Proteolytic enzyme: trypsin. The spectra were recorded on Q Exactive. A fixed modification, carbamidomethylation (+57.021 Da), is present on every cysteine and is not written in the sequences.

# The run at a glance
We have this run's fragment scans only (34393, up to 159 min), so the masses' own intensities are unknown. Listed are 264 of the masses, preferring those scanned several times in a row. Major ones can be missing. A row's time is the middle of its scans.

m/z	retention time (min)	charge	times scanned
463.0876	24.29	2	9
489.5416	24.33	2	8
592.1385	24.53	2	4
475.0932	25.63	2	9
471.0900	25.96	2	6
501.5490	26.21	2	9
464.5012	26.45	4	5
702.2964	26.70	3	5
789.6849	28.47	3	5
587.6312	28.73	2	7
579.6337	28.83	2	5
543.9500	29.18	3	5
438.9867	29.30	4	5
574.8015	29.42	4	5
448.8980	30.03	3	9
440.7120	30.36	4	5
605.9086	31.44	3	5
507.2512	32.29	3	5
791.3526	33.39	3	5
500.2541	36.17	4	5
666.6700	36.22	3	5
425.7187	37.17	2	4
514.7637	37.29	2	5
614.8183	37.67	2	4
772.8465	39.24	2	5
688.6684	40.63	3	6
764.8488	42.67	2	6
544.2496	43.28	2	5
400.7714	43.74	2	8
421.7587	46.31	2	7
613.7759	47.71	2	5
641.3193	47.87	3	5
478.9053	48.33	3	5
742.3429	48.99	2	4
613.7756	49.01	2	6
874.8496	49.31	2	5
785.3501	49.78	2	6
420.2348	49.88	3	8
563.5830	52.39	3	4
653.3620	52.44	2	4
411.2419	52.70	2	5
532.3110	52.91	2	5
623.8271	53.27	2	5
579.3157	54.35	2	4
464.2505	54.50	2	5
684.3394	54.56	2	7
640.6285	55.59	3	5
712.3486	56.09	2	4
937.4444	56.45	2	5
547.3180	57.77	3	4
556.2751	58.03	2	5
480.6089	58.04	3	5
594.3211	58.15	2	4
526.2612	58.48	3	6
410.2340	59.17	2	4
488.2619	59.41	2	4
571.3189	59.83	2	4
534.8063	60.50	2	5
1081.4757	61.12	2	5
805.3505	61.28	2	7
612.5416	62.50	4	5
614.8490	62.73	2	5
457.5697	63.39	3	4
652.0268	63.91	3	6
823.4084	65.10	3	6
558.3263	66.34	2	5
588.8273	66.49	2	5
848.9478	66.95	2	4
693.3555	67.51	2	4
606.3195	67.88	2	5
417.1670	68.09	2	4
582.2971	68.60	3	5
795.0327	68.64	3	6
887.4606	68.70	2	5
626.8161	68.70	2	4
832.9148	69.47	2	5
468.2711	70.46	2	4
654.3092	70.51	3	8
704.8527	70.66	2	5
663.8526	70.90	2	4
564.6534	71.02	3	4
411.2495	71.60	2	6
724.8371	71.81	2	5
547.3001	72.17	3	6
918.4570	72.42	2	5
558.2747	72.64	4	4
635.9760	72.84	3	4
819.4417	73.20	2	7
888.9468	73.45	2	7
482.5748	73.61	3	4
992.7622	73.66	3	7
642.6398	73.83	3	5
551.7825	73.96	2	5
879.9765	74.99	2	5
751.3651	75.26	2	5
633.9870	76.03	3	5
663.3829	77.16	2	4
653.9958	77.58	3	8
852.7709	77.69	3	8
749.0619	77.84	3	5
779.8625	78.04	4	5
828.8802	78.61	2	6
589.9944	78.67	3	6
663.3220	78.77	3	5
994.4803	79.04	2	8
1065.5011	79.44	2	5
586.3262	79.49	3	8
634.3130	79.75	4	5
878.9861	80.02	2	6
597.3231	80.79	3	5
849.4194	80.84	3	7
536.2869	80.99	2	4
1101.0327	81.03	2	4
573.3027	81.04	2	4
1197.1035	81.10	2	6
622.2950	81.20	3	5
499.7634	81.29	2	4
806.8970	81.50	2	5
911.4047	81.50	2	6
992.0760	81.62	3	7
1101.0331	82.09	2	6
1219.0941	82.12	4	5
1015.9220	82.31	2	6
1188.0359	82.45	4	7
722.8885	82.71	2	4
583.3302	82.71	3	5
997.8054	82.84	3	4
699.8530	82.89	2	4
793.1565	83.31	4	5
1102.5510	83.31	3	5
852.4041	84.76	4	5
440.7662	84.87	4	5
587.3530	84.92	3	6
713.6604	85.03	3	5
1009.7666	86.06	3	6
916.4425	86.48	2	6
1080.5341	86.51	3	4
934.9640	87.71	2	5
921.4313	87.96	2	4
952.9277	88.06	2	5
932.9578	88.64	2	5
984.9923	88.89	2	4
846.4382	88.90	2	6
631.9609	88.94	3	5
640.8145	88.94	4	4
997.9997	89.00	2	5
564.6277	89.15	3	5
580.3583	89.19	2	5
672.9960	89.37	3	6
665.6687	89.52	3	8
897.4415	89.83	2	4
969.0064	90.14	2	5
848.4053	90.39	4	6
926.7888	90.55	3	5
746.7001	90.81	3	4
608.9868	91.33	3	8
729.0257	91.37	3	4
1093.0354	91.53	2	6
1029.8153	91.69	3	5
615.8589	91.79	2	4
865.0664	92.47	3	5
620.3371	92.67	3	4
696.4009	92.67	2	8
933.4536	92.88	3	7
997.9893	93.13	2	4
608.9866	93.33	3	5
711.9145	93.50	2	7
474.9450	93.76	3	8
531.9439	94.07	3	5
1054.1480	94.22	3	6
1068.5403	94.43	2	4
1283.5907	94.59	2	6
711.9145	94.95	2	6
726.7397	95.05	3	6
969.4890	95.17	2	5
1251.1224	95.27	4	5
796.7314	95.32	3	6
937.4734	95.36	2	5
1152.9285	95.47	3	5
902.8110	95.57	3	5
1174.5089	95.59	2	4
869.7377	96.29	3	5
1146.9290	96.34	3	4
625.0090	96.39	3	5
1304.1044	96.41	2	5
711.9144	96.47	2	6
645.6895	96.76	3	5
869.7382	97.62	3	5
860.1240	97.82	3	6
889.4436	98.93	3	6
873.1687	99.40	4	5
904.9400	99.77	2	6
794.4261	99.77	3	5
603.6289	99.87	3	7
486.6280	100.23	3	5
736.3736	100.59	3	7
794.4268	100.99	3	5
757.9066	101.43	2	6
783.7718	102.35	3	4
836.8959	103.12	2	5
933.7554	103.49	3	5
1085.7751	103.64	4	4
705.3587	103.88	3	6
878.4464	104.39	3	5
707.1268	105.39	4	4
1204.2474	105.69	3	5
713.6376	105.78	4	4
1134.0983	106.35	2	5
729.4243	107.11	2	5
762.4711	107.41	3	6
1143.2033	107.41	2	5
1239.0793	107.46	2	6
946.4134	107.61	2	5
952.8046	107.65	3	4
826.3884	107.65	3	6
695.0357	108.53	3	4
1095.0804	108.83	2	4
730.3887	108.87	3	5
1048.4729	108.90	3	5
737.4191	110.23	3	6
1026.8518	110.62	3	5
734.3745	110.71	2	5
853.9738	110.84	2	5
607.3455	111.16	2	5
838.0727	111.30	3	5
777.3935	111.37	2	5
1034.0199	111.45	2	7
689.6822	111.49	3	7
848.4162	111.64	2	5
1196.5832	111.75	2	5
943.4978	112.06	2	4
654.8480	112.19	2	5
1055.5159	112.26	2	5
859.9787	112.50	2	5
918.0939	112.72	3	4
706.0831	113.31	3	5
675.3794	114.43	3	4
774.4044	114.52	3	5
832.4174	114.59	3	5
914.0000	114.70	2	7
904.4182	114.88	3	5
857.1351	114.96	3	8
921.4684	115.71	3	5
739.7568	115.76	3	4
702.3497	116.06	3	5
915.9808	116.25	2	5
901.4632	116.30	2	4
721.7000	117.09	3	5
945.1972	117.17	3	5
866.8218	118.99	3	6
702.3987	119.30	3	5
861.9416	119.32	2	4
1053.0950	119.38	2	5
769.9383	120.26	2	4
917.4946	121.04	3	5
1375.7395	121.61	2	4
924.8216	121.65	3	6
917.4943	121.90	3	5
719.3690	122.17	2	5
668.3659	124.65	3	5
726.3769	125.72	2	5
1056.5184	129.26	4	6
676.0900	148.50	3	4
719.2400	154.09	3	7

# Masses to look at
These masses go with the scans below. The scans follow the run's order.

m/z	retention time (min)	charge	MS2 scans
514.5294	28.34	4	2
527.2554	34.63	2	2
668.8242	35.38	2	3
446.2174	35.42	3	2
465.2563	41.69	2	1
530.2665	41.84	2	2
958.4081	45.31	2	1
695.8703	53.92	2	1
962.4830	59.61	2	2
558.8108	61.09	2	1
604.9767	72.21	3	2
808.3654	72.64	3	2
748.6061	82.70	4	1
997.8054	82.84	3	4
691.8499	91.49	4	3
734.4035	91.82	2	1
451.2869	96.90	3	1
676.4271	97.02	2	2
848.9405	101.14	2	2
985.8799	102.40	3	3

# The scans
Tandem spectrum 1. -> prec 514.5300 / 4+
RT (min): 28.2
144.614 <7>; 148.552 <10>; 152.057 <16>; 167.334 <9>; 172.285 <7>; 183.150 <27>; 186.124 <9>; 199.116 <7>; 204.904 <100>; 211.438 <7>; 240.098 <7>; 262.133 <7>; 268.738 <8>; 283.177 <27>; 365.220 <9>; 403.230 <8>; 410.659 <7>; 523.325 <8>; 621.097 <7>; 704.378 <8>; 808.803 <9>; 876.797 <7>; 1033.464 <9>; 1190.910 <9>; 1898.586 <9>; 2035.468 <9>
Explained peaks: none made
Proposed peptide: none found

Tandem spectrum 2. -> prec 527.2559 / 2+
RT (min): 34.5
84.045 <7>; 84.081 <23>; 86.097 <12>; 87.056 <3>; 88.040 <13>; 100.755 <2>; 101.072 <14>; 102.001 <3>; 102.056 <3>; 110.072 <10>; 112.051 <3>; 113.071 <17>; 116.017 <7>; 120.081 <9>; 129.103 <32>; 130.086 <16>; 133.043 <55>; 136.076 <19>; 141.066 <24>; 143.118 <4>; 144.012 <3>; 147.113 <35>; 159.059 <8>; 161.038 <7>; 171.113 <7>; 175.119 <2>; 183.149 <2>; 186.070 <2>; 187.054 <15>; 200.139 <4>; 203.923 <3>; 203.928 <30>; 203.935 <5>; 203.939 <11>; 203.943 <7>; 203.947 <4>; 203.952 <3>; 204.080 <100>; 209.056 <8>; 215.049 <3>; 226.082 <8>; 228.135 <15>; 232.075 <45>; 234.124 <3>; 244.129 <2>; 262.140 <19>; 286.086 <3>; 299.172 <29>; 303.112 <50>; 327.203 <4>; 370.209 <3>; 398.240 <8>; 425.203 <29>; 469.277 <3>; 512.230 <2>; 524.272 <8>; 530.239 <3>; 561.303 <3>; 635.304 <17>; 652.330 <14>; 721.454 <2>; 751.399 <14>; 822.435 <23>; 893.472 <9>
Explained peaks: y1 +K at 147.113 | y2 +D at 262.140 | y3 +Y at 425.203 | y4 +V at 524.272 | y5 +Q at 652.330 | y6 +V at 751.399 | y7 +A at 822.435 | y8 +A at 893.472 | b2 +CA at 232.075 | b3 +A at 303.112 | b5 +VQ at 530.239 | y1-H2O at 129.103 | y1-NH3 at 130.086 | y2-H2O at 244.129 | y5-NH3 at 635.304 | b5-H2O at 512.230 | a1 at 133.043 | a2 at 204.080 | int(AV-CO) at 143.118 | int(AV) at 171.113 | int(VQ-CO) at 200.139 | int(VQ) at 228.135 | int(AVQ) at 299.172 | int(VQV) at 327.203 | int(AAVQ) at 370.209 | int(AVQV) at 398.240 | imm Q-NH3 at 84.045 | imm K-NH3 at 84.081 | imm D at 88.040 | imm Q at 101.072 | imm Y at 136.076
Proposed peptide: CAAVQVYDK
Reliability: confident
Next best: -

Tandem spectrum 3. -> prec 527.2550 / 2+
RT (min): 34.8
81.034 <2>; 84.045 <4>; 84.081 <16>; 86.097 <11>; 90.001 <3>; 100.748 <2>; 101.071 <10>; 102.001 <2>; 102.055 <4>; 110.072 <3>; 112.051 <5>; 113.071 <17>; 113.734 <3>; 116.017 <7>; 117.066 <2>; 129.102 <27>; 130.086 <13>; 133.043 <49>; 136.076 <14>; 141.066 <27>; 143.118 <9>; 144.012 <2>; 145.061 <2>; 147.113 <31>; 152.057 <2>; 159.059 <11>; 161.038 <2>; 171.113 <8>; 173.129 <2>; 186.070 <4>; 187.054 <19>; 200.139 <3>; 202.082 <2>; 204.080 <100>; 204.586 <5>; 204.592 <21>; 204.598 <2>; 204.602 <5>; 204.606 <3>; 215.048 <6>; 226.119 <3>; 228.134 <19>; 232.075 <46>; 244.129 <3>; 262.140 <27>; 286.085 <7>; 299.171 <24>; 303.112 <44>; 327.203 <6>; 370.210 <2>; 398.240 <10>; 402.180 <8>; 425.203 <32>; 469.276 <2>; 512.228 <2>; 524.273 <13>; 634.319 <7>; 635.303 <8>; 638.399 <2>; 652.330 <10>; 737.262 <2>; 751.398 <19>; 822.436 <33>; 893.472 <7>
Same precursor as scan 2 and at about the same time. The peaks in common include that scan's y1, y2, y3, y4, y5, y6, y7 and y8.
Explained peaks: y1 +K at 147.113 | y2 +D at 262.140 | y3 +Y at 425.203 | y4 +V at 524.273 | y5 +Q at 652.330 | y6 +V at 751.398 | y7 +A at 822.436 | y8 +A at 893.472 | b2 +CA at 232.075 | b3 +A at 303.112 | b4 +V at 402.180 | y1-H2O at 129.102 | y1-NH3 at 130.086 | y2-H2O at 244.129 | y5-H2O at 634.319 | y5-NH3 at 635.303 | b5-H2O at 512.228 | a1 at 133.043 | a2 at 204.080 | int(AV-CO) at 143.118 | int(AV) at 171.113 | int(VQ-CO) at 200.139 | int(VQ) at 228.134 | int(AVQ) at 299.171 | int(VQV) at 327.203 | int(AAVQ) at 370.210 | int(AVQV) at 398.240 | imm Q-NH3 at 84.045 | imm K-NH3 at 84.081 | imm Q at 101.071 | imm Y at 136.076
Proposed peptide: CAAVQVYDK
Reliability: confident
Next best: -

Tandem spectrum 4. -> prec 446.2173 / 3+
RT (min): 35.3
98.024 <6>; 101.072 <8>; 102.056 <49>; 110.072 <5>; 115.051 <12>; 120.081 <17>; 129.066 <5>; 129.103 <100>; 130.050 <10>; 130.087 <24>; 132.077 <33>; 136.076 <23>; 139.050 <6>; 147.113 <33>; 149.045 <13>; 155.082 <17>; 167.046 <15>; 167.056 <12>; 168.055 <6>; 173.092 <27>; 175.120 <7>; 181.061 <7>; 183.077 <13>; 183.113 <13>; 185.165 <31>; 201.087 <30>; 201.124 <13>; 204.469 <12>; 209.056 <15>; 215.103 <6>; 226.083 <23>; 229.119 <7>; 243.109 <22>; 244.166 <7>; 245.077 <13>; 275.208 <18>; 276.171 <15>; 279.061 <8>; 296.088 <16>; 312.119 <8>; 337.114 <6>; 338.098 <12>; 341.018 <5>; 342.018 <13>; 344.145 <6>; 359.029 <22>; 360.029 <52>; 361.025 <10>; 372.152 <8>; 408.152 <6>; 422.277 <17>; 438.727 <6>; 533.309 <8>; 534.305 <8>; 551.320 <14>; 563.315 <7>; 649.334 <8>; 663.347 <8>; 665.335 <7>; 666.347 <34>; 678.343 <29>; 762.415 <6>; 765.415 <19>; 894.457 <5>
Explained peaks: y1 +K at 147.113 | y2 +K at 275.208 | y3 +F at 422.277 | y4 +E at 551.320 | y5 +D at 666.347 | y6 +V at 765.415 | y7 +E at 894.457 | b2 +NQ at 243.109 | b3 +E at 372.152 | y1-H2O at 129.103 | y1-NH3 at 130.087 | y4-H2O at 533.309 | y7-H2O^2+ at 438.727 | b2-NH3 at 226.083 | int(EVD) at 344.145 | imm Q at 101.072 | imm E at 102.056 | imm F at 120.081
Proposed peptide: NQEAEVDEFKK
Reliability: confident
Next best: -

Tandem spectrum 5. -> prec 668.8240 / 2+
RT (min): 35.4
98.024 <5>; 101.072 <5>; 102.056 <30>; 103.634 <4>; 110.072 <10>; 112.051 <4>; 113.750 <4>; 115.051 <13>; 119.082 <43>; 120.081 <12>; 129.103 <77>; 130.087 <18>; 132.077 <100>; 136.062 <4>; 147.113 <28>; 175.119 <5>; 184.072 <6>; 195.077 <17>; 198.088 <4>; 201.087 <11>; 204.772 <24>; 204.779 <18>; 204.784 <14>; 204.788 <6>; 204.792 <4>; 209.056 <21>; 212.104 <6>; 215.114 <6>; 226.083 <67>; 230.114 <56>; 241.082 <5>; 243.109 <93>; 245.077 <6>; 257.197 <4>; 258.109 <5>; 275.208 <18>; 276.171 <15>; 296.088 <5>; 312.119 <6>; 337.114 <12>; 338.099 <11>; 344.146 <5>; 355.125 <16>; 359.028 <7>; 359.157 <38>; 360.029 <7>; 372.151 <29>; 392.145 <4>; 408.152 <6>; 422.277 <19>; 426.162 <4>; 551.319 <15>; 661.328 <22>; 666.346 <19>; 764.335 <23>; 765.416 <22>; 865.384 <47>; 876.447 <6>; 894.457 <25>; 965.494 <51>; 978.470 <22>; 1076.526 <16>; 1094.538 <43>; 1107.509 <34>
The same neutral mass as scan 4, in a different charge state and at about the same time. Shared peaks include scan 4's b3, y1, y2, y3, y4, y5, y6 and y7.
Explained peaks: y1 +K at 147.113 | y2 +K at 275.208 | y3 +F at 422.277 | y4 +E at 551.319 | y5 +D at 666.346 | y6 +V at 765.416 | y7 +E at 894.457 | y8 +A at 965.494 | y9 +E at 1094.538 | b2 +NQ at 243.109 | b3 +E at 372.151 | y1-H2O at 129.103 | y1-NH3 at 130.087 | y2-H2O at 257.197 | y7-H2O at 876.447 | y9-H2O at 1076.526 | b2-NH3 at 226.083 | b3-NH3 at 355.125 | b4-NH3 at 426.162 | a2 at 215.114 | int(EVD) at 344.146 | int(DEF) at 392.145 | imm Q at 101.072 | imm E at 102.056 | imm F at 120.081
Proposed peptide: NQEAEVDEFKK
Reliability: confident
Next best: -

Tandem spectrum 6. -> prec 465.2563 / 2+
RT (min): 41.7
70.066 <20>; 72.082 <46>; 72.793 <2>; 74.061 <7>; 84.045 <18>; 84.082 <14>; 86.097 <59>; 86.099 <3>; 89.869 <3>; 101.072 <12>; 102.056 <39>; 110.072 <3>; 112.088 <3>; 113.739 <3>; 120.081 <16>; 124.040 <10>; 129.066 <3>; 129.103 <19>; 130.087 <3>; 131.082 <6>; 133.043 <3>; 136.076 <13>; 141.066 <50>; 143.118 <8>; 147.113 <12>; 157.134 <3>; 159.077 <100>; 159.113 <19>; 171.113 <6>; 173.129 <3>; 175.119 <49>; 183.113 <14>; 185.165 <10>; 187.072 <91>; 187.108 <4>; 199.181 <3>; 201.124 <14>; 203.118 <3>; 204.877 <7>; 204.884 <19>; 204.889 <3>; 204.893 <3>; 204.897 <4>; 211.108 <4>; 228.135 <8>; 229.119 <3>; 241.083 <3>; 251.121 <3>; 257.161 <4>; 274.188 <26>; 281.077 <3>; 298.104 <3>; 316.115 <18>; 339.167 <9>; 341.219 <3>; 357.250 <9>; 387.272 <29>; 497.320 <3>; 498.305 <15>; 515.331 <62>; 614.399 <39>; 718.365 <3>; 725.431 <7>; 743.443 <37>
Explained peaks: y1 +R at 175.119 | y2 +V at 274.188 | y3 +L at 387.272 | y4 +Q at 515.331 | y5 +V at 614.399 | y6 +E at 743.443 | b2 +GE at 187.072 | b3 +E at 316.115 | y2-NH3 at 257.161 | y4-H2O at 497.320 | y4-NH3 at 498.305 | y6-H2O at 725.431 | b3-H2O at 298.104 | a2 at 159.077 | int(EV-CO) at 201.124 | int(EV-H2O) at 211.108 | int(VQ) at 228.135 | int(EV) at 229.119 | int(VQL) at 341.219 | imm V at 72.082 | imm E-H2O at 84.045 | imm L/I at 86.097 | imm Q at 101.072 | imm E at 102.056 | imm R-NH3 at 112.088
Proposed peptide: GEEVQLVR
Reliability: confident
Next best: -

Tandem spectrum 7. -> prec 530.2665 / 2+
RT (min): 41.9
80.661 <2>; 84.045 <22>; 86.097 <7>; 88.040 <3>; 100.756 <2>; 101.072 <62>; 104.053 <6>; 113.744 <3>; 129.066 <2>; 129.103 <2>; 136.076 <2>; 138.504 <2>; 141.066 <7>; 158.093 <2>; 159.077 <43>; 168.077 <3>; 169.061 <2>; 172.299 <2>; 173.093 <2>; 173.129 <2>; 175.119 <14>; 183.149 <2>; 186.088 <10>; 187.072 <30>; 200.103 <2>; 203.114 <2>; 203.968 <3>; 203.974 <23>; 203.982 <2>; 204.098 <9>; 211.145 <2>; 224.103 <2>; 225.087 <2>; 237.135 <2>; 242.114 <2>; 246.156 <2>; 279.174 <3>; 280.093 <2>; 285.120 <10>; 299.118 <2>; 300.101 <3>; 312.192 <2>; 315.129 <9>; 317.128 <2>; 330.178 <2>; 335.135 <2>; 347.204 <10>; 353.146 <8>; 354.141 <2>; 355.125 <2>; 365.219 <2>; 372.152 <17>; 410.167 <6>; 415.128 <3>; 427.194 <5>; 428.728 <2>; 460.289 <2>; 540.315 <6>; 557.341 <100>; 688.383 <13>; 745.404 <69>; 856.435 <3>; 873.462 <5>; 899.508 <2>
Explained peaks: y1 +R at 175.119 | y2 +A at 246.156 | y3 +T at 347.204 | y4 +L at 460.289 | y5 +P at 557.341 | y5^2+ at 279.174 | y6 +M at 688.383 | y7 +G at 745.404 | y8 +Q at 873.462 | b2 +DA at 187.072 | b3 +Q at 315.129 | b4 +G at 372.152 | y1-NH3 at 158.093 | y3-NH3 at 330.178 | y5-NH3 at 540.315 | y8-NH3 at 856.435 | b2-H2O at 169.061 | b4-H2O at 354.141 | b4-NH3 at 355.125 | a1 at 88.040 | a2 at 159.077 | int(TA) at 173.093 | int(PL-CO) at 183.149 | int(QG) at 186.088 | int(AQ) at 200.103 | int(PL) at 211.145 | int(PLT) at 312.192 | int(QGM) at 317.128 | imm Q-NH3 at 84.045 | imm L/I at 86.097 | imm Q at 101.072 | imm M at 104.053
Proposed peptide: DAQGMPLTAR
Reliability: confident
Next best: -

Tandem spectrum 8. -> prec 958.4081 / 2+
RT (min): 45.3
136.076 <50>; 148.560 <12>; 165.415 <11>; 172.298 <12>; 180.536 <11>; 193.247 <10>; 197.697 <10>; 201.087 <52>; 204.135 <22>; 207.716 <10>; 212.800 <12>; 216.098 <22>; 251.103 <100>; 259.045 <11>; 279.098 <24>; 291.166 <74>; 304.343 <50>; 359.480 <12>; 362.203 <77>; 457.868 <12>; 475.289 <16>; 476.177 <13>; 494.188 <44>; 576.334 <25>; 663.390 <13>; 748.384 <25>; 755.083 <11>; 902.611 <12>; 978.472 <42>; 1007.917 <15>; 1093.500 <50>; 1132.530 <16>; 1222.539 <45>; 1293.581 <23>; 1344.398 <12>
Explained peaks: y2 +GK at 204.135 | y3 +S at 291.166 | y4 +A at 362.203 | y5 +L at 475.289 | y6 +T at 576.334 | y8 +GD at 748.384 | y10 +TE at 978.472 | y11 +D at 1093.500 | y12 +E at 1222.539 | y13 +A at 1293.581 | b2 +DY at 279.098 | b5 +SGA at 494.188 | b5-H2O at 476.177 | a2 at 251.103 | int(AE) at 201.087 | int(SGA) at 216.098 | imm Y at 136.076
Proposed peptide: DYSGAEAEDTEGDTLASGK
Reliability: confident
Next best: -

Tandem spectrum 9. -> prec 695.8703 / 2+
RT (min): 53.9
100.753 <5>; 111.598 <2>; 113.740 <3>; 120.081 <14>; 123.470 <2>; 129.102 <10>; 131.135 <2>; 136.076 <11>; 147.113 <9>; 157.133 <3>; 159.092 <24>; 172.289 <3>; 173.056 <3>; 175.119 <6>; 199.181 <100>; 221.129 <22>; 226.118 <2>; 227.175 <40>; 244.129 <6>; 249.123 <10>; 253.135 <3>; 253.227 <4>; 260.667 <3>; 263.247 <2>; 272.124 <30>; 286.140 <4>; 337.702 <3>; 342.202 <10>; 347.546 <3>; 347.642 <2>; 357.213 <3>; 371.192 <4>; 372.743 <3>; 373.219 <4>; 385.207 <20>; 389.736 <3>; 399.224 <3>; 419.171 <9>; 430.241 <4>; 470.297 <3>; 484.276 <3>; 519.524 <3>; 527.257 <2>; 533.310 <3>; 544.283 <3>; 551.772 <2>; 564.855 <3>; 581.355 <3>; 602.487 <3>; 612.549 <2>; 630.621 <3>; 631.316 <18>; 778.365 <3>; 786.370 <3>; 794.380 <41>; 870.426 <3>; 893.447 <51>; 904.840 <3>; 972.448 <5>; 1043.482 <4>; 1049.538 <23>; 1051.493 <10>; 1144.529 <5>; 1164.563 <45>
Explained peaks: y1 +R at 175.119 | y3 +PT at 373.219 | y4 +G at 430.241 | y5 +N at 544.283 | y6 +S at 631.316 | y7 +Y at 794.380 | y8 +V at 893.447 | y10 +GV at 1049.538 | y11 +D at 1164.563 | b2 +LI at 227.175 | b3 +D at 342.202 | b4 +G at 399.224 | y5-NH3 at 527.257 | a2 at 199.181 | int(DG) at 173.056 | int(DGV) at 272.124 | int(IDG) at 286.140 | int(DGVV) at 371.192 | int(IDGV) at 385.207 | imm Y at 136.076
Proposed peptide: LIDGVVYSNGPTR
Reliability: likely
Next best: -

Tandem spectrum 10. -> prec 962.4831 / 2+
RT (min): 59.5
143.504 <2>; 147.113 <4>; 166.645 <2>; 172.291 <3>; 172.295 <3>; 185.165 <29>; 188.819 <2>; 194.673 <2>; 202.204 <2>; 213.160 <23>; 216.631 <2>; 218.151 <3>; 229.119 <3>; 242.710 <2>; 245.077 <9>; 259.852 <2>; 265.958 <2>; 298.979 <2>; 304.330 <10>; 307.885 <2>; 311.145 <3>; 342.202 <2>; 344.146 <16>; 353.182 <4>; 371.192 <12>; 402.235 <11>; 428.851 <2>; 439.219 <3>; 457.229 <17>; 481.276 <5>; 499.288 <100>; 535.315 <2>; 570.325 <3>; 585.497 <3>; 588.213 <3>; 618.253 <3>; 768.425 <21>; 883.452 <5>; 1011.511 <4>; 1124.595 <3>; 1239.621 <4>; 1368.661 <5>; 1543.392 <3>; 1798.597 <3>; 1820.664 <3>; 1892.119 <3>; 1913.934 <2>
Explained peaks: y1 +K at 147.113 | y2 +A at 218.151 | y4 +PS at 402.235 | y5 +P at 499.288 | y6 +A at 570.325 | y8 +PT at 768.425 | y9 +D at 883.452 | y10 +Q at 1011.511 | y11 +L at 1124.595 | y12 +D at 1239.621 | y13 +E at 1368.661 | b2 +LV at 213.160 | b3 +E at 342.202 | b4 +D at 457.229 | y5-H2O at 481.276 | b4-H2O at 439.219 | a2 at 185.165 | int(VE) at 229.119 | int(ED) at 245.077 | int(VED) at 344.146 | int(APPS) at 353.182
Proposed peptide: LVEDVEDLQDPTAPPSAK
Reliability: confident
Next best: -

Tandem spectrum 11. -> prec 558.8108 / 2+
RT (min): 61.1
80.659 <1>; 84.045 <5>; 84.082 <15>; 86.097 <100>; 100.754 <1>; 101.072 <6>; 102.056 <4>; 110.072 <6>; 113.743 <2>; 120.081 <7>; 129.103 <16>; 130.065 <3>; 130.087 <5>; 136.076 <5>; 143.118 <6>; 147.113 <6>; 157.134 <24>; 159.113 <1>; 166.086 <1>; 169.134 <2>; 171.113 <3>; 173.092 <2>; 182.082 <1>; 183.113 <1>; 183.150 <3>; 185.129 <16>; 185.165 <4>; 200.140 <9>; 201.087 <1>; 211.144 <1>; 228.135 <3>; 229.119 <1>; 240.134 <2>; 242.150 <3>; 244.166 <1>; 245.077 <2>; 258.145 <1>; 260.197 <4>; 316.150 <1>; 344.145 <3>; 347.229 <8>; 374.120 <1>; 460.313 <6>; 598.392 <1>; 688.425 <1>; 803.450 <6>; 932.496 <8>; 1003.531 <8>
Explained peaks: y1 +K at 147.113 | y2 +L at 260.197 | y3 +S at 347.229 | y4 +L at 460.313 | y6 +EV at 688.425 | y7 +D at 803.450 | y8 +E at 932.496 | y9 +A at 1003.531 | b2 +IA at 185.129 | y1-H2O at 129.103 | y1-NH3 at 130.087 | a2 at 157.134 | int(AE-CO) at 173.092 | int(AE) at 201.087 | int(EV) at 229.119 | int(ED) at 245.077 | int(DEV) at 344.145 | int(EDE) at 374.120 | imm E-H2O at 84.045 | imm K-NH3 at 84.082 | imm L/I at 86.097 | imm E at 102.056
Proposed peptide: IAEDEVLSLK
Reliability: confident
Next best: -

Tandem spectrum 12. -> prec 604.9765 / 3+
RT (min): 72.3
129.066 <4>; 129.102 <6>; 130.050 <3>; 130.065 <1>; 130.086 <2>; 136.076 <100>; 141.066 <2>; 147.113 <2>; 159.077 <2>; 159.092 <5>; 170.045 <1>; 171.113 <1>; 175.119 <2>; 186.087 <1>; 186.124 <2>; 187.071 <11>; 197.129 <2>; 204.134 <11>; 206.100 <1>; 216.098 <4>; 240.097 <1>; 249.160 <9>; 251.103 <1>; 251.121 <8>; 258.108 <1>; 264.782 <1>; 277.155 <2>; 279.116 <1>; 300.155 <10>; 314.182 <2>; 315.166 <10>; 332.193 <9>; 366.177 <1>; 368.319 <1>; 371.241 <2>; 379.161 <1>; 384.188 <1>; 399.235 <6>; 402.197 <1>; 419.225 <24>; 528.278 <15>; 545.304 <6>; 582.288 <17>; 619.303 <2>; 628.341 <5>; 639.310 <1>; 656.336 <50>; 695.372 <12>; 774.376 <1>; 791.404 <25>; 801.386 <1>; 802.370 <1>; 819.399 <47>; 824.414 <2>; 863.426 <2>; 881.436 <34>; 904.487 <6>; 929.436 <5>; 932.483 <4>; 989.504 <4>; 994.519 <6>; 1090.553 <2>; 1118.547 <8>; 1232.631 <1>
Explained peaks: y1 +K at 147.113 | y2 +G at 204.134 | y3 +Q at 332.193 | y4 +S at 419.225 | y5 +Y at 582.288 | y6 +L at 695.372 | y7 +E at 824.414 | y8 +G at 881.436 | y9 +I at 994.519 | b3 +REL at 399.235 | b4 +E at 528.278 | b5 +Q at 656.336 | b6 +Y at 819.399 | b7 +I at 932.483 | b8 +G at 989.504 | b9 +E at 1118.547 | y1-H2O at 129.102 | y1-NH3 at 130.086 | y2-H2O at 186.124 | y3-H2O at 314.182 | y3-NH3 at 315.166 | y4-NH3 at 402.197 | y8-H2O at 863.426 | b5-NH3 at 639.310 | b6-H2O at 801.386 | b6-NH3 at 802.370 | a3 at 371.241 | a5 at 628.341 | a6 at 791.404 | a7 at 904.487 | a9 at 1090.553 | int(GE-CO) at 159.077 | int(IG) at 171.113 | int(QG) at 186.087 | int(GE) at 187.071 | int(SQ) at 216.098 | int(EQ-H2O) at 240.097 | int(YI-CO) at 249.160 | int(YS) at 251.103 | int(EQ) at 258.108 | int(YI) at 277.155 | int(IGE) at 300.155 | int(YSQ) at 379.161 | imm Y at 136.076
Proposed peptide: RELEQYIGELYSQGK
Reliability: confident
Next best: -

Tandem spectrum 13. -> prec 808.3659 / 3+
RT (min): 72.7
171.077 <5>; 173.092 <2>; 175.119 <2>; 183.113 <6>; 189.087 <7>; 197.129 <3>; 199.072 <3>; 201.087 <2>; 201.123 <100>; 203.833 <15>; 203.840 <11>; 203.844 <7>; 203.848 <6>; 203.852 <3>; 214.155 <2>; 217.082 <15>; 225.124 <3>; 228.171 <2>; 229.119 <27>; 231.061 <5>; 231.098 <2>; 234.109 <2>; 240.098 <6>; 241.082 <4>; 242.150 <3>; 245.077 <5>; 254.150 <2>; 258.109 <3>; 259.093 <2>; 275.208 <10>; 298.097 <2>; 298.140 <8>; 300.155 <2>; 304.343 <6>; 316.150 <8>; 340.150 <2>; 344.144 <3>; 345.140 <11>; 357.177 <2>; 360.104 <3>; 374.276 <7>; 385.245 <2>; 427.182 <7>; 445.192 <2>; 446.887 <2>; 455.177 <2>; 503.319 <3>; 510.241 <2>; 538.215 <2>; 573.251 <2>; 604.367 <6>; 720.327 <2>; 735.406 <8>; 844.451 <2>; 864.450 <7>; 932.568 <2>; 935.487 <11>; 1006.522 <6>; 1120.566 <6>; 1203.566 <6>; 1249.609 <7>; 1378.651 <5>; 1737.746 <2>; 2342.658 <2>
Explained peaks: y2 +KK at 275.208 | y3 +V at 374.276 | y4 +E at 503.319 | y5 +T at 604.367 | y6 +M at 735.406 | y7 +E at 864.450 | y8 +A at 935.487 | y9 +A at 1006.522 | y10 +N at 1120.566 | y11 +E at 1249.609 | y12 +E at 1378.651 | y15 +DDE at 1737.746 | b2 +DL at 229.119 | b3 +S at 316.150 | b4 +E at 445.192 | b5 +Q at 573.251 | b3-H2O at 298.140 | b4-H2O at 427.182 | a2 at 201.123 | int(AE-CO) at 173.092 | int(SE-CO) at 189.087 | int(SE-H2O) at 199.072 | int(AE) at 201.087 | int(QL-CO) at 214.155 | int(SE) at 217.082 | int(VK) at 228.171 | int(DD) at 231.061 | int(TE) at 231.098 | int(EQ-H2O) at 240.098 | int(EE-H2O) at 241.082 | int(QL) at 242.150 | int(DE) at 245.077 | int(EQ) at 258.109 | int(EE) at 259.093 | int(LDD) at 344.144 | int(SEQ) at 345.140 | int(QLD) at 357.177 | int(DDE) at 360.104
Proposed peptide: DLSEQLDDEEENAAEMTEVKK
Reliability: confident
Next best: -

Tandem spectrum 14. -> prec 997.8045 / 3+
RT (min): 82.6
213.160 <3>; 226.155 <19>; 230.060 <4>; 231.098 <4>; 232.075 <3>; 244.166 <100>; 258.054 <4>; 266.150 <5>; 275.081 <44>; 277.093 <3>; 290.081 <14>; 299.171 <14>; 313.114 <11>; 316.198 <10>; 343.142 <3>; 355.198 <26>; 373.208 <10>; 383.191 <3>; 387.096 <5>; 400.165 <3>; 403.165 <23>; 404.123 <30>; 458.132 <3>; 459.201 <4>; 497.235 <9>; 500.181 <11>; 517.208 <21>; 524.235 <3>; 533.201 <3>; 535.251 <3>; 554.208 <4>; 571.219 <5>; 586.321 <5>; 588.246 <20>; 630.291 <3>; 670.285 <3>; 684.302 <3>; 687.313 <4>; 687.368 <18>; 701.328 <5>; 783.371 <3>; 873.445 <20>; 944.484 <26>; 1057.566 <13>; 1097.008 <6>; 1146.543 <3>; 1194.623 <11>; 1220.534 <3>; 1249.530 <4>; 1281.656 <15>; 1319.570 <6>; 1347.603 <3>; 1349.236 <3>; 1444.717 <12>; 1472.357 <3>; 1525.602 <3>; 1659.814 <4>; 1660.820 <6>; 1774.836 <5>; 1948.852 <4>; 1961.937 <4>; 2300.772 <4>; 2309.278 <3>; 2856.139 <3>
Explained peaks: y2 +PK at 244.166 | y3 +E at 373.208 | y5 +NV at 586.321 | y6 +T at 687.368 | y7 +W at 873.445 | y8 +A at 944.484 | y9 +L at 1057.566 | y10 +H at 1194.623 | y11 +S at 1281.656 | y12 +Y at 1444.717 | y14 +SQ at 1659.814 | y15 +D at 1774.836 | b3 +AIN at 299.171 | b4 +C at 459.201 | b5 +E at 588.246 | b6 +L at 701.328 | y2-H2O at 226.155 | y3-H2O at 355.198 | b5-NH3 at 571.219 | b6-NH3 at 684.302 | b7-NH3 at 783.371 | int(LV) at 213.160 | int(AC) at 232.075 | int(NC) at 275.081 | int(CE) at 290.081 | int(CEL) at 403.165 | int(NCE) at 404.123 | int(INCE) at 517.208 | y14 isotope at 1660.820
Proposed peptide: AINCELVACSVDSQYSHLAWTNVEPK
Reliability: confident
Next best: -

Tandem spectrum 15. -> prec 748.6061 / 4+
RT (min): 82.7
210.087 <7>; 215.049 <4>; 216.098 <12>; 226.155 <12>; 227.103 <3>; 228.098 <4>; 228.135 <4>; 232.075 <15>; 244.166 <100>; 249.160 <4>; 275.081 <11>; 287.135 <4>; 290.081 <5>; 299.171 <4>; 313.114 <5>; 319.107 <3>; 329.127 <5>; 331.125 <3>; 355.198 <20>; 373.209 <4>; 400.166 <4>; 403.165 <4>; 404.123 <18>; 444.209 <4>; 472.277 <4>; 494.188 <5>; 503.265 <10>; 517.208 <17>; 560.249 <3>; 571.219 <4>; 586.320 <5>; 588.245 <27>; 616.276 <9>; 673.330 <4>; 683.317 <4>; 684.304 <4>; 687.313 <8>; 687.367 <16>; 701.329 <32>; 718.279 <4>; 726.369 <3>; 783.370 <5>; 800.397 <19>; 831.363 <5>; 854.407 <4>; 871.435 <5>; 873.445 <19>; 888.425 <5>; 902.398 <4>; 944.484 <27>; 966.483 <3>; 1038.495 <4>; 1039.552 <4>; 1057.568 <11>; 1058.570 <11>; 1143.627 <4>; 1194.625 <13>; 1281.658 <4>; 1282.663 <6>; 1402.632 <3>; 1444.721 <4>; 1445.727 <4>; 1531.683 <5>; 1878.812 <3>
Same neutral mass as scan 14, at another charge and at about the same time. Shared peaks include that scan's y5, y6, y7, y8, y9, y10, y11 and y12.
Explained peaks: y2 +PK at 244.166 | y3 +E at 373.209 | y4 +V at 472.277 | y5 +N at 586.320 | y6 +T at 687.367 | y7 +W at 873.445 | y8 +A at 944.484 | y9 +L at 1057.568 | y10 +H at 1194.625 | y11 +S at 1281.658 | y12 +Y at 1444.721 | b3 +AIN at 299.171 | b5 +CE at 588.245 | b6 +L at 701.329 | b7 +V at 800.397 | b8 +A at 871.435 | y2-H2O at 226.155 | y3-H2O at 355.198 | y9-H2O at 1039.552 | b5-NH3 at 571.219 | b6-H2O at 683.317 | b6-NH3 at 684.304 | b7-NH3 at 783.370 | b8-NH3 at 854.407 | a5 at 560.249 | a6 at 673.330 | int(SQ) at 216.098 | int(EP) at 227.103 | int(IN) at 228.135 | int(AC) at 232.075 | int(NC) at 275.081 | int(CE) at 290.081 | int(DSQ-H2O) at 313.114 | int(ACS) at 319.107 | int(DSQ) at 331.125 | int(CEL) at 403.165 | int(NCE) at 404.123 | int(TNVE) at 444.209 | int(DSQY) at 494.188 | int(INCE) at 517.208 | y9 isotope at 1058.570 | y11 isotope at 1282.663 | y12 isotope at 1445.727
Proposed peptide: AINCELVACSVDSQYSHLAWTNVEPK
Reliability: confident
Next best: -

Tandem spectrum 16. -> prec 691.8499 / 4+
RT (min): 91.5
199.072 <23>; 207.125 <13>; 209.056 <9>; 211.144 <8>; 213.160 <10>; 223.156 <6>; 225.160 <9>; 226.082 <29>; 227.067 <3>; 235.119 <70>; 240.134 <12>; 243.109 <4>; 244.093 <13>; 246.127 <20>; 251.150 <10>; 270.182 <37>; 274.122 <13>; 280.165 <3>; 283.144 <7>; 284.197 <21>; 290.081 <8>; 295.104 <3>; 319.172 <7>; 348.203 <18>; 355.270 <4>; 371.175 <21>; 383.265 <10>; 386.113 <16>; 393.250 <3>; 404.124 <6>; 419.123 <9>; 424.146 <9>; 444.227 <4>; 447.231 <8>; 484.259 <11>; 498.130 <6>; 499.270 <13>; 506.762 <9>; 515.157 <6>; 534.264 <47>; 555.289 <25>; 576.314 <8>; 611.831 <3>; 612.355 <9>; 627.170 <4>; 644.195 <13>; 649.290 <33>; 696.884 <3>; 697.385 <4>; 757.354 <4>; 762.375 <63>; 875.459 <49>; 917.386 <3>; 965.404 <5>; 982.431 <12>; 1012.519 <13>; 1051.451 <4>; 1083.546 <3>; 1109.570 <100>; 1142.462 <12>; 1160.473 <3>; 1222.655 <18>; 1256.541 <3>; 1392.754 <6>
Explained peaks: y3 +SGR at 319.172 | y5 +GA at 447.231 | y6 +S at 534.264 | y7 +D at 649.290 | y8 +L at 762.375 | y9 +I at 875.459 | y10 +H at 1012.519 | y10^2+ at 506.762 | y11 +P at 1109.570 | y11^2+ at 555.289 | y12 +L at 1222.655 | y12^2+ at 611.831 | y14 +AV at 1392.754 | y14^2+ at 696.884 | b2 +EN at 244.093 | b3 +C at 404.124 | b9 at 1160.473 | b2-H2O at 226.082 | b2-NH3 at 227.067 | b3-H2O at 386.113 | b4-H2O at 515.157 | b5-H2O at 644.195 | b8-H2O at 982.431 | b9-H2O at 1142.462 | b10-NH3 at 1256.541 | int(PH-CO) at 207.125 | int(PI) at 211.144 | int(IV) at 213.160 | int(HI-CO) at 223.156 | int(PH) at 235.119 | int(IC-CO) at 246.127 | int(HI) at 251.150 | int(VAV) at 270.182 | int(IC) at 274.122 | int(IVA) at 284.197 | int(CE) at 290.081 | int(LPH) at 348.203 | int(PIC) at 371.175 | int(IVAV) at 383.265 | int(CEE) at 419.123 | int(CIVA) at 444.227 | int(PICI) at 484.259 | int(KPIC) at 499.270 | int(PHILD) at 576.314 | y14^2+ isotope at 697.385
Proposed peptide: ENCEEKPICIVAVLPHILDSGASGR
Reliability: confident
Next best: -

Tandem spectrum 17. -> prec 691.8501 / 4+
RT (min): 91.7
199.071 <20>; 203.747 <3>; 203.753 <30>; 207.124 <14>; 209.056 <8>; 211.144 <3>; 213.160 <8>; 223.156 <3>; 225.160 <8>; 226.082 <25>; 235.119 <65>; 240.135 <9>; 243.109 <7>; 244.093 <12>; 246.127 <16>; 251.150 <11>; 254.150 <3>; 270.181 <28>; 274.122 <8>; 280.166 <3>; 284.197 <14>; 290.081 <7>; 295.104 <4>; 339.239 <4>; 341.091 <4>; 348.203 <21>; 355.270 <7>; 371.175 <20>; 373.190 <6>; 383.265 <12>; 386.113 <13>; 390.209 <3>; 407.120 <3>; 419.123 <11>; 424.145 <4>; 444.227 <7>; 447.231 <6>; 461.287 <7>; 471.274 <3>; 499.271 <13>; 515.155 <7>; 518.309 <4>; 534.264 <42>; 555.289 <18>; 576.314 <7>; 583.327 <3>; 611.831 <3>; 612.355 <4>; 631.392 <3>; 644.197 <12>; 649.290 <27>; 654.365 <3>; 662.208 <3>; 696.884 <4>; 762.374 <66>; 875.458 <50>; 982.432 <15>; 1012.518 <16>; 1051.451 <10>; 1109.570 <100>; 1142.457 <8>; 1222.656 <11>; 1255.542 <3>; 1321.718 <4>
The same precursor as scan 16 and at about the same time. The peaks in common include scan 16's y8, y9, y10, y11, y11^2+, y12, y12^2+ and y14^2+.
Explained peaks: y4 at 390.209 | y5 +G at 447.231 | y6 +S at 534.264 | y7 +D at 649.290 | y8 +L at 762.374 | y9 +I at 875.458 | y10 +H at 1012.518 | y11 +P at 1109.570 | y11^2+ at 555.289 | y12 +L at 1222.656 | y12^2+ at 611.831 | y13 +V at 1321.718 | y14^2+ +A at 696.884 | b2 +EN at 244.093 | b5 +CEE at 662.208 | b2-H2O at 226.082 | b3-H2O at 386.113 | b4-H2O at 515.155 | b5-H2O at 644.197 | b8-H2O at 982.432 | b9-H2O at 1142.457 | b10-H2O at 1255.542 | int(PH-CO) at 207.124 | int(PI) at 211.144 | int(IV) at 213.160 | int(HI-CO) at 223.156 | int(PH) at 235.119 | int(IC-CO) at 246.127 | int(HI) at 251.150 | int(VAV) at 270.181 | int(IC) at 274.122 | int(IVA) at 284.197 | int(CE) at 290.081 | int(KPI) at 339.239 | int(LPH) at 348.203 | int(PIC) at 371.175 | int(CIV) at 373.190 | int(IVAV) at 383.265 | int(CEE) at 419.123 | int(CIVA) at 444.227 | int(LPHI) at 461.287 | int(KPIC) at 499.271 | int(PHILD) at 576.314 | int(PICIV) at 583.327 | int(PICIVA) at 654.365
Proposed peptide: ENCEEKPICIVAVLPHILDSGASGR
Reliability: confident
Next best: -

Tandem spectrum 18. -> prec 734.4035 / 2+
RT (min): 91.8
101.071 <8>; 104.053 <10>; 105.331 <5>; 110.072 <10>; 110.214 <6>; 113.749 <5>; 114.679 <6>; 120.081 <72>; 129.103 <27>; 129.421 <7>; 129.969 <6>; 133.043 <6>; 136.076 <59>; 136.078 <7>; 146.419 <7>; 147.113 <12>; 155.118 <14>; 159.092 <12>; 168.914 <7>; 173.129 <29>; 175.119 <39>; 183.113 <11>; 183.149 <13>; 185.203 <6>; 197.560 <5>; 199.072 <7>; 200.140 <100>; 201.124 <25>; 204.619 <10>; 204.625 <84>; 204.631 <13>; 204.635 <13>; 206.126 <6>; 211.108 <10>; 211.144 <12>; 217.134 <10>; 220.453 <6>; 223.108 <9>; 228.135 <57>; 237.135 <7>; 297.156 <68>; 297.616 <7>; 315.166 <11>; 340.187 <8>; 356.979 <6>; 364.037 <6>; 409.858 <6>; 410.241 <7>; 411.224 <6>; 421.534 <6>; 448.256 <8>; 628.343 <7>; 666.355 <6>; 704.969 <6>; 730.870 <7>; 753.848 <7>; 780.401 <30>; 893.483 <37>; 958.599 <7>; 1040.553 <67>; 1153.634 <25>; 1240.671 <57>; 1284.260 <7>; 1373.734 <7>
Explained peaks: y1 +R at 175.119 | y5 at 666.355 | y6 +N at 780.401 | y7 +I at 893.483 | y8 +F at 1040.553 | y9 +L at 1153.634 | y10 +S at 1240.671 | b2 +NL at 228.135 | b3 +S at 315.166 | b2-NH3 at 211.108 | b3-H2O at 297.156 | b4-H2O at 410.241 | b4-NH3 at 411.224 | a2 at 200.140 | int(LS-CO) at 173.129 | int(LS-H2O) at 183.113 | int(LS) at 201.124 | imm Q at 101.071 | imm F at 120.081 | imm Y at 136.076
Proposed peptide: NLSLFINSYLQR
Reliability: confident
Next best: -

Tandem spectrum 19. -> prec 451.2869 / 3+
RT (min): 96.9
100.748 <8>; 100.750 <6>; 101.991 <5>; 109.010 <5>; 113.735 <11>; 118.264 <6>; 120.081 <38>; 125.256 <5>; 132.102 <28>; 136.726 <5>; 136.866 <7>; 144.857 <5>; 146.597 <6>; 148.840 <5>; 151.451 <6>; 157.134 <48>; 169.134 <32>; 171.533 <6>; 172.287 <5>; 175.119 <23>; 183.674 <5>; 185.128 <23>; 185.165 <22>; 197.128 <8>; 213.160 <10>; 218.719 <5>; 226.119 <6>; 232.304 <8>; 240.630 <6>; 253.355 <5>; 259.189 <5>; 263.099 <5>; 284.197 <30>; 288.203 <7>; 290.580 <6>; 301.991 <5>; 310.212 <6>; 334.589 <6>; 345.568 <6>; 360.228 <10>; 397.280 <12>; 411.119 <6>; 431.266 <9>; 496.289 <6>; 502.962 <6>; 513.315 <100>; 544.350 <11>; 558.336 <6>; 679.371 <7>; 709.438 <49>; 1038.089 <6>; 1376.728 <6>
Explained peaks: y1 +R at 175.119 | y2 +L at 288.203 | y4 +PQ at 513.315 | y6 +PV at 709.438 | b2 +AI at 185.128 | b3 +V at 284.197 | b4 +L at 397.280 | b5 +F at 544.350 | y4-NH3 at 496.289 | a2 at 157.134 | int(VP-CO) at 169.134 | int(IV-CO) at 185.165 | int(VP) at 197.128 | int(IV) at 213.160 | int(PQ) at 226.119 | int(VLF) at 360.228 | imm F at 120.081
Proposed peptide: AIVLFVPVPQLR
Reliability: confident
Next best: -

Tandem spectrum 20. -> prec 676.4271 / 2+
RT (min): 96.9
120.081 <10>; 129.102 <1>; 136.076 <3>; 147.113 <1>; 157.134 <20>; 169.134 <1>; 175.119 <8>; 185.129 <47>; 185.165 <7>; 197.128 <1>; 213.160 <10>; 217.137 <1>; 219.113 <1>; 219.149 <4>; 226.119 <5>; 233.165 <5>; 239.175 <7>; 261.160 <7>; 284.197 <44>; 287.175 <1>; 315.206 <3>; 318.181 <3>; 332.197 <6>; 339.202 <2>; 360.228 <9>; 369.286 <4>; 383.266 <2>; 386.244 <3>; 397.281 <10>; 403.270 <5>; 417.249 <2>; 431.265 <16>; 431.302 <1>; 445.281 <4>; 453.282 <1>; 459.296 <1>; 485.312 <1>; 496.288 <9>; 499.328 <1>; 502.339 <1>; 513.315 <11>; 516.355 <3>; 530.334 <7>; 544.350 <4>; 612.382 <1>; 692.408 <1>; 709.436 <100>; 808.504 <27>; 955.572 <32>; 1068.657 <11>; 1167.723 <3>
Same neutral mass as scan 19, at another charge and at about the same time. Recurring here: that scan's b2, b3, b4, b5, y1, y4 and y6.
Explained peaks: y1 +R at 175.119 | y4 +PQL at 513.315 | y5 +V at 612.382 | y6 +P at 709.436 | y7 +V at 808.504 | y8 +F at 955.572 | y9 +L at 1068.657 | y10 +V at 1167.723 | b2 +AI at 185.129 | b3 +V at 284.197 | b4 +L at 397.281 | b5 +F at 544.350 | y4-NH3 at 496.288 | y6-NH3 at 692.408 | a2 at 157.134 | a4 at 369.286 | a5 at 516.355 | int(VP-CO) at 169.134 | int(IV-CO) at 185.165 | int(VP) at 197.128 | int(IV) at 213.160 | int(PQ) at 226.119 | int(LF-CO) at 233.165 | int(LF) at 261.160 | int(PQL) at 339.202 | int(VLF) at 360.228 | int(VLFV) at 459.296 | imm F at 120.081
Proposed peptide: AIVLFVPVPQLR
Reliability: confident
Next best: -

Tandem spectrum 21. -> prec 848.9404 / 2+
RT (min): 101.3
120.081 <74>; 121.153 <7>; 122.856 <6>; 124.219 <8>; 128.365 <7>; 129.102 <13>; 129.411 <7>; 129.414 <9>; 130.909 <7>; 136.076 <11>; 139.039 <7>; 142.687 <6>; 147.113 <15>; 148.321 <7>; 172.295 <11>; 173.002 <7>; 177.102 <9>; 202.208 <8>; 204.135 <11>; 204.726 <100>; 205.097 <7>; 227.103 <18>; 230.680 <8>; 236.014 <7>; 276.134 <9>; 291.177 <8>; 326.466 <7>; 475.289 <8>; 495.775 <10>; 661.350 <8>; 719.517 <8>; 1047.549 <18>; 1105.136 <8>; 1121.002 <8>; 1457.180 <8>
Explained peaks: y1 +K at 147.113 | y2 +G at 204.135 | y5 +TGI at 475.289 | y7 +GE at 661.350 | y10 +LCI at 1047.549 | b2 +GF at 205.097 | b3 +A at 276.134 | y1-H2O at 129.102 | a2 at 177.102 | imm F at 120.081
Proposed peptide: GFAFNILCIGETGIGK
Reliability: probable
Next best: -

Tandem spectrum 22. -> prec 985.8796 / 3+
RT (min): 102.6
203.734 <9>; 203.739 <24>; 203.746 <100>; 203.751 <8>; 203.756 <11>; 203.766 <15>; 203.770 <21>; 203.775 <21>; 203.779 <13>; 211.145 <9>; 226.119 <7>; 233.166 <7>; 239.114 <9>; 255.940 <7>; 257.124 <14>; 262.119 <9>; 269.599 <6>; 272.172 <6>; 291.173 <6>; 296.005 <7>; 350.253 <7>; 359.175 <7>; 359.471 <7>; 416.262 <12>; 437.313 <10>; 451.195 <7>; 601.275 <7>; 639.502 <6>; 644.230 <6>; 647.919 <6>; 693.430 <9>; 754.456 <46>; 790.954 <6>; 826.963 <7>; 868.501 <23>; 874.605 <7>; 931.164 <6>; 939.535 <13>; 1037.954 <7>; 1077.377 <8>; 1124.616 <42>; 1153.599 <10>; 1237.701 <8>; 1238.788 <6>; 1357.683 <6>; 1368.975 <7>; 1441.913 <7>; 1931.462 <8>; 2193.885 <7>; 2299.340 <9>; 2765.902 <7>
Explained peaks: y3 +LQR at 416.262 | y6 +PQL at 754.456 | y7 +N at 868.501 | y8 +A at 939.535 | y10 +GQ at 1124.616 | y11 +L at 1237.701 | b3 +MVQ at 359.175 | b5 +QN at 601.275 | int(GQA) at 257.124 | int(LPLL) at 437.313 | int(PLLLQQ) at 693.430
Proposed peptide: MVQQNPQSLPLLLQQLGQANPQLLQR
Reliability: probable
Next best: -

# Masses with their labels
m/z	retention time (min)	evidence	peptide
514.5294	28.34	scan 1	unlabelled
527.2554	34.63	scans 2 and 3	CAAVQVYDK
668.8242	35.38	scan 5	NQEAEVDEFKK
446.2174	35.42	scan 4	NQEAEVDEFKK
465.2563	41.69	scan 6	GEEVQLVR
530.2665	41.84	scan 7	DAQGMPLTAR
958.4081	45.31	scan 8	DYSGAEAEDTEGDTLASGK
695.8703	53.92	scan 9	LIDGVVYSNGPTR (uncertain)
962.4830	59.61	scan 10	LVEDVEDLQDPTAPPSAK
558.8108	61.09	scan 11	IAEDEVLSLK
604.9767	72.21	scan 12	RELEQYIGELYSQGK
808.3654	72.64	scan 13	DLSEQLDDEEENAAEMTEVKK
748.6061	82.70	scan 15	AINCELVACSVDSQYSHLAWTNVEPK
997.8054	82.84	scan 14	AINCELVACSVDSQYSHLAWTNVEPK
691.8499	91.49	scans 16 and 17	ENCEEKPICIVAVLPHILDSGASGR
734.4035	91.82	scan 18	NLSLFINSYLQR
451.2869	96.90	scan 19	AIVLFVPVPQLR
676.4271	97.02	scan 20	AIVLFVPVPQLR
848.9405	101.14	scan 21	GFAFNILCIGETGIGK
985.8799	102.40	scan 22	MVQQNPQSLPLLLQQLGQANPQLLQR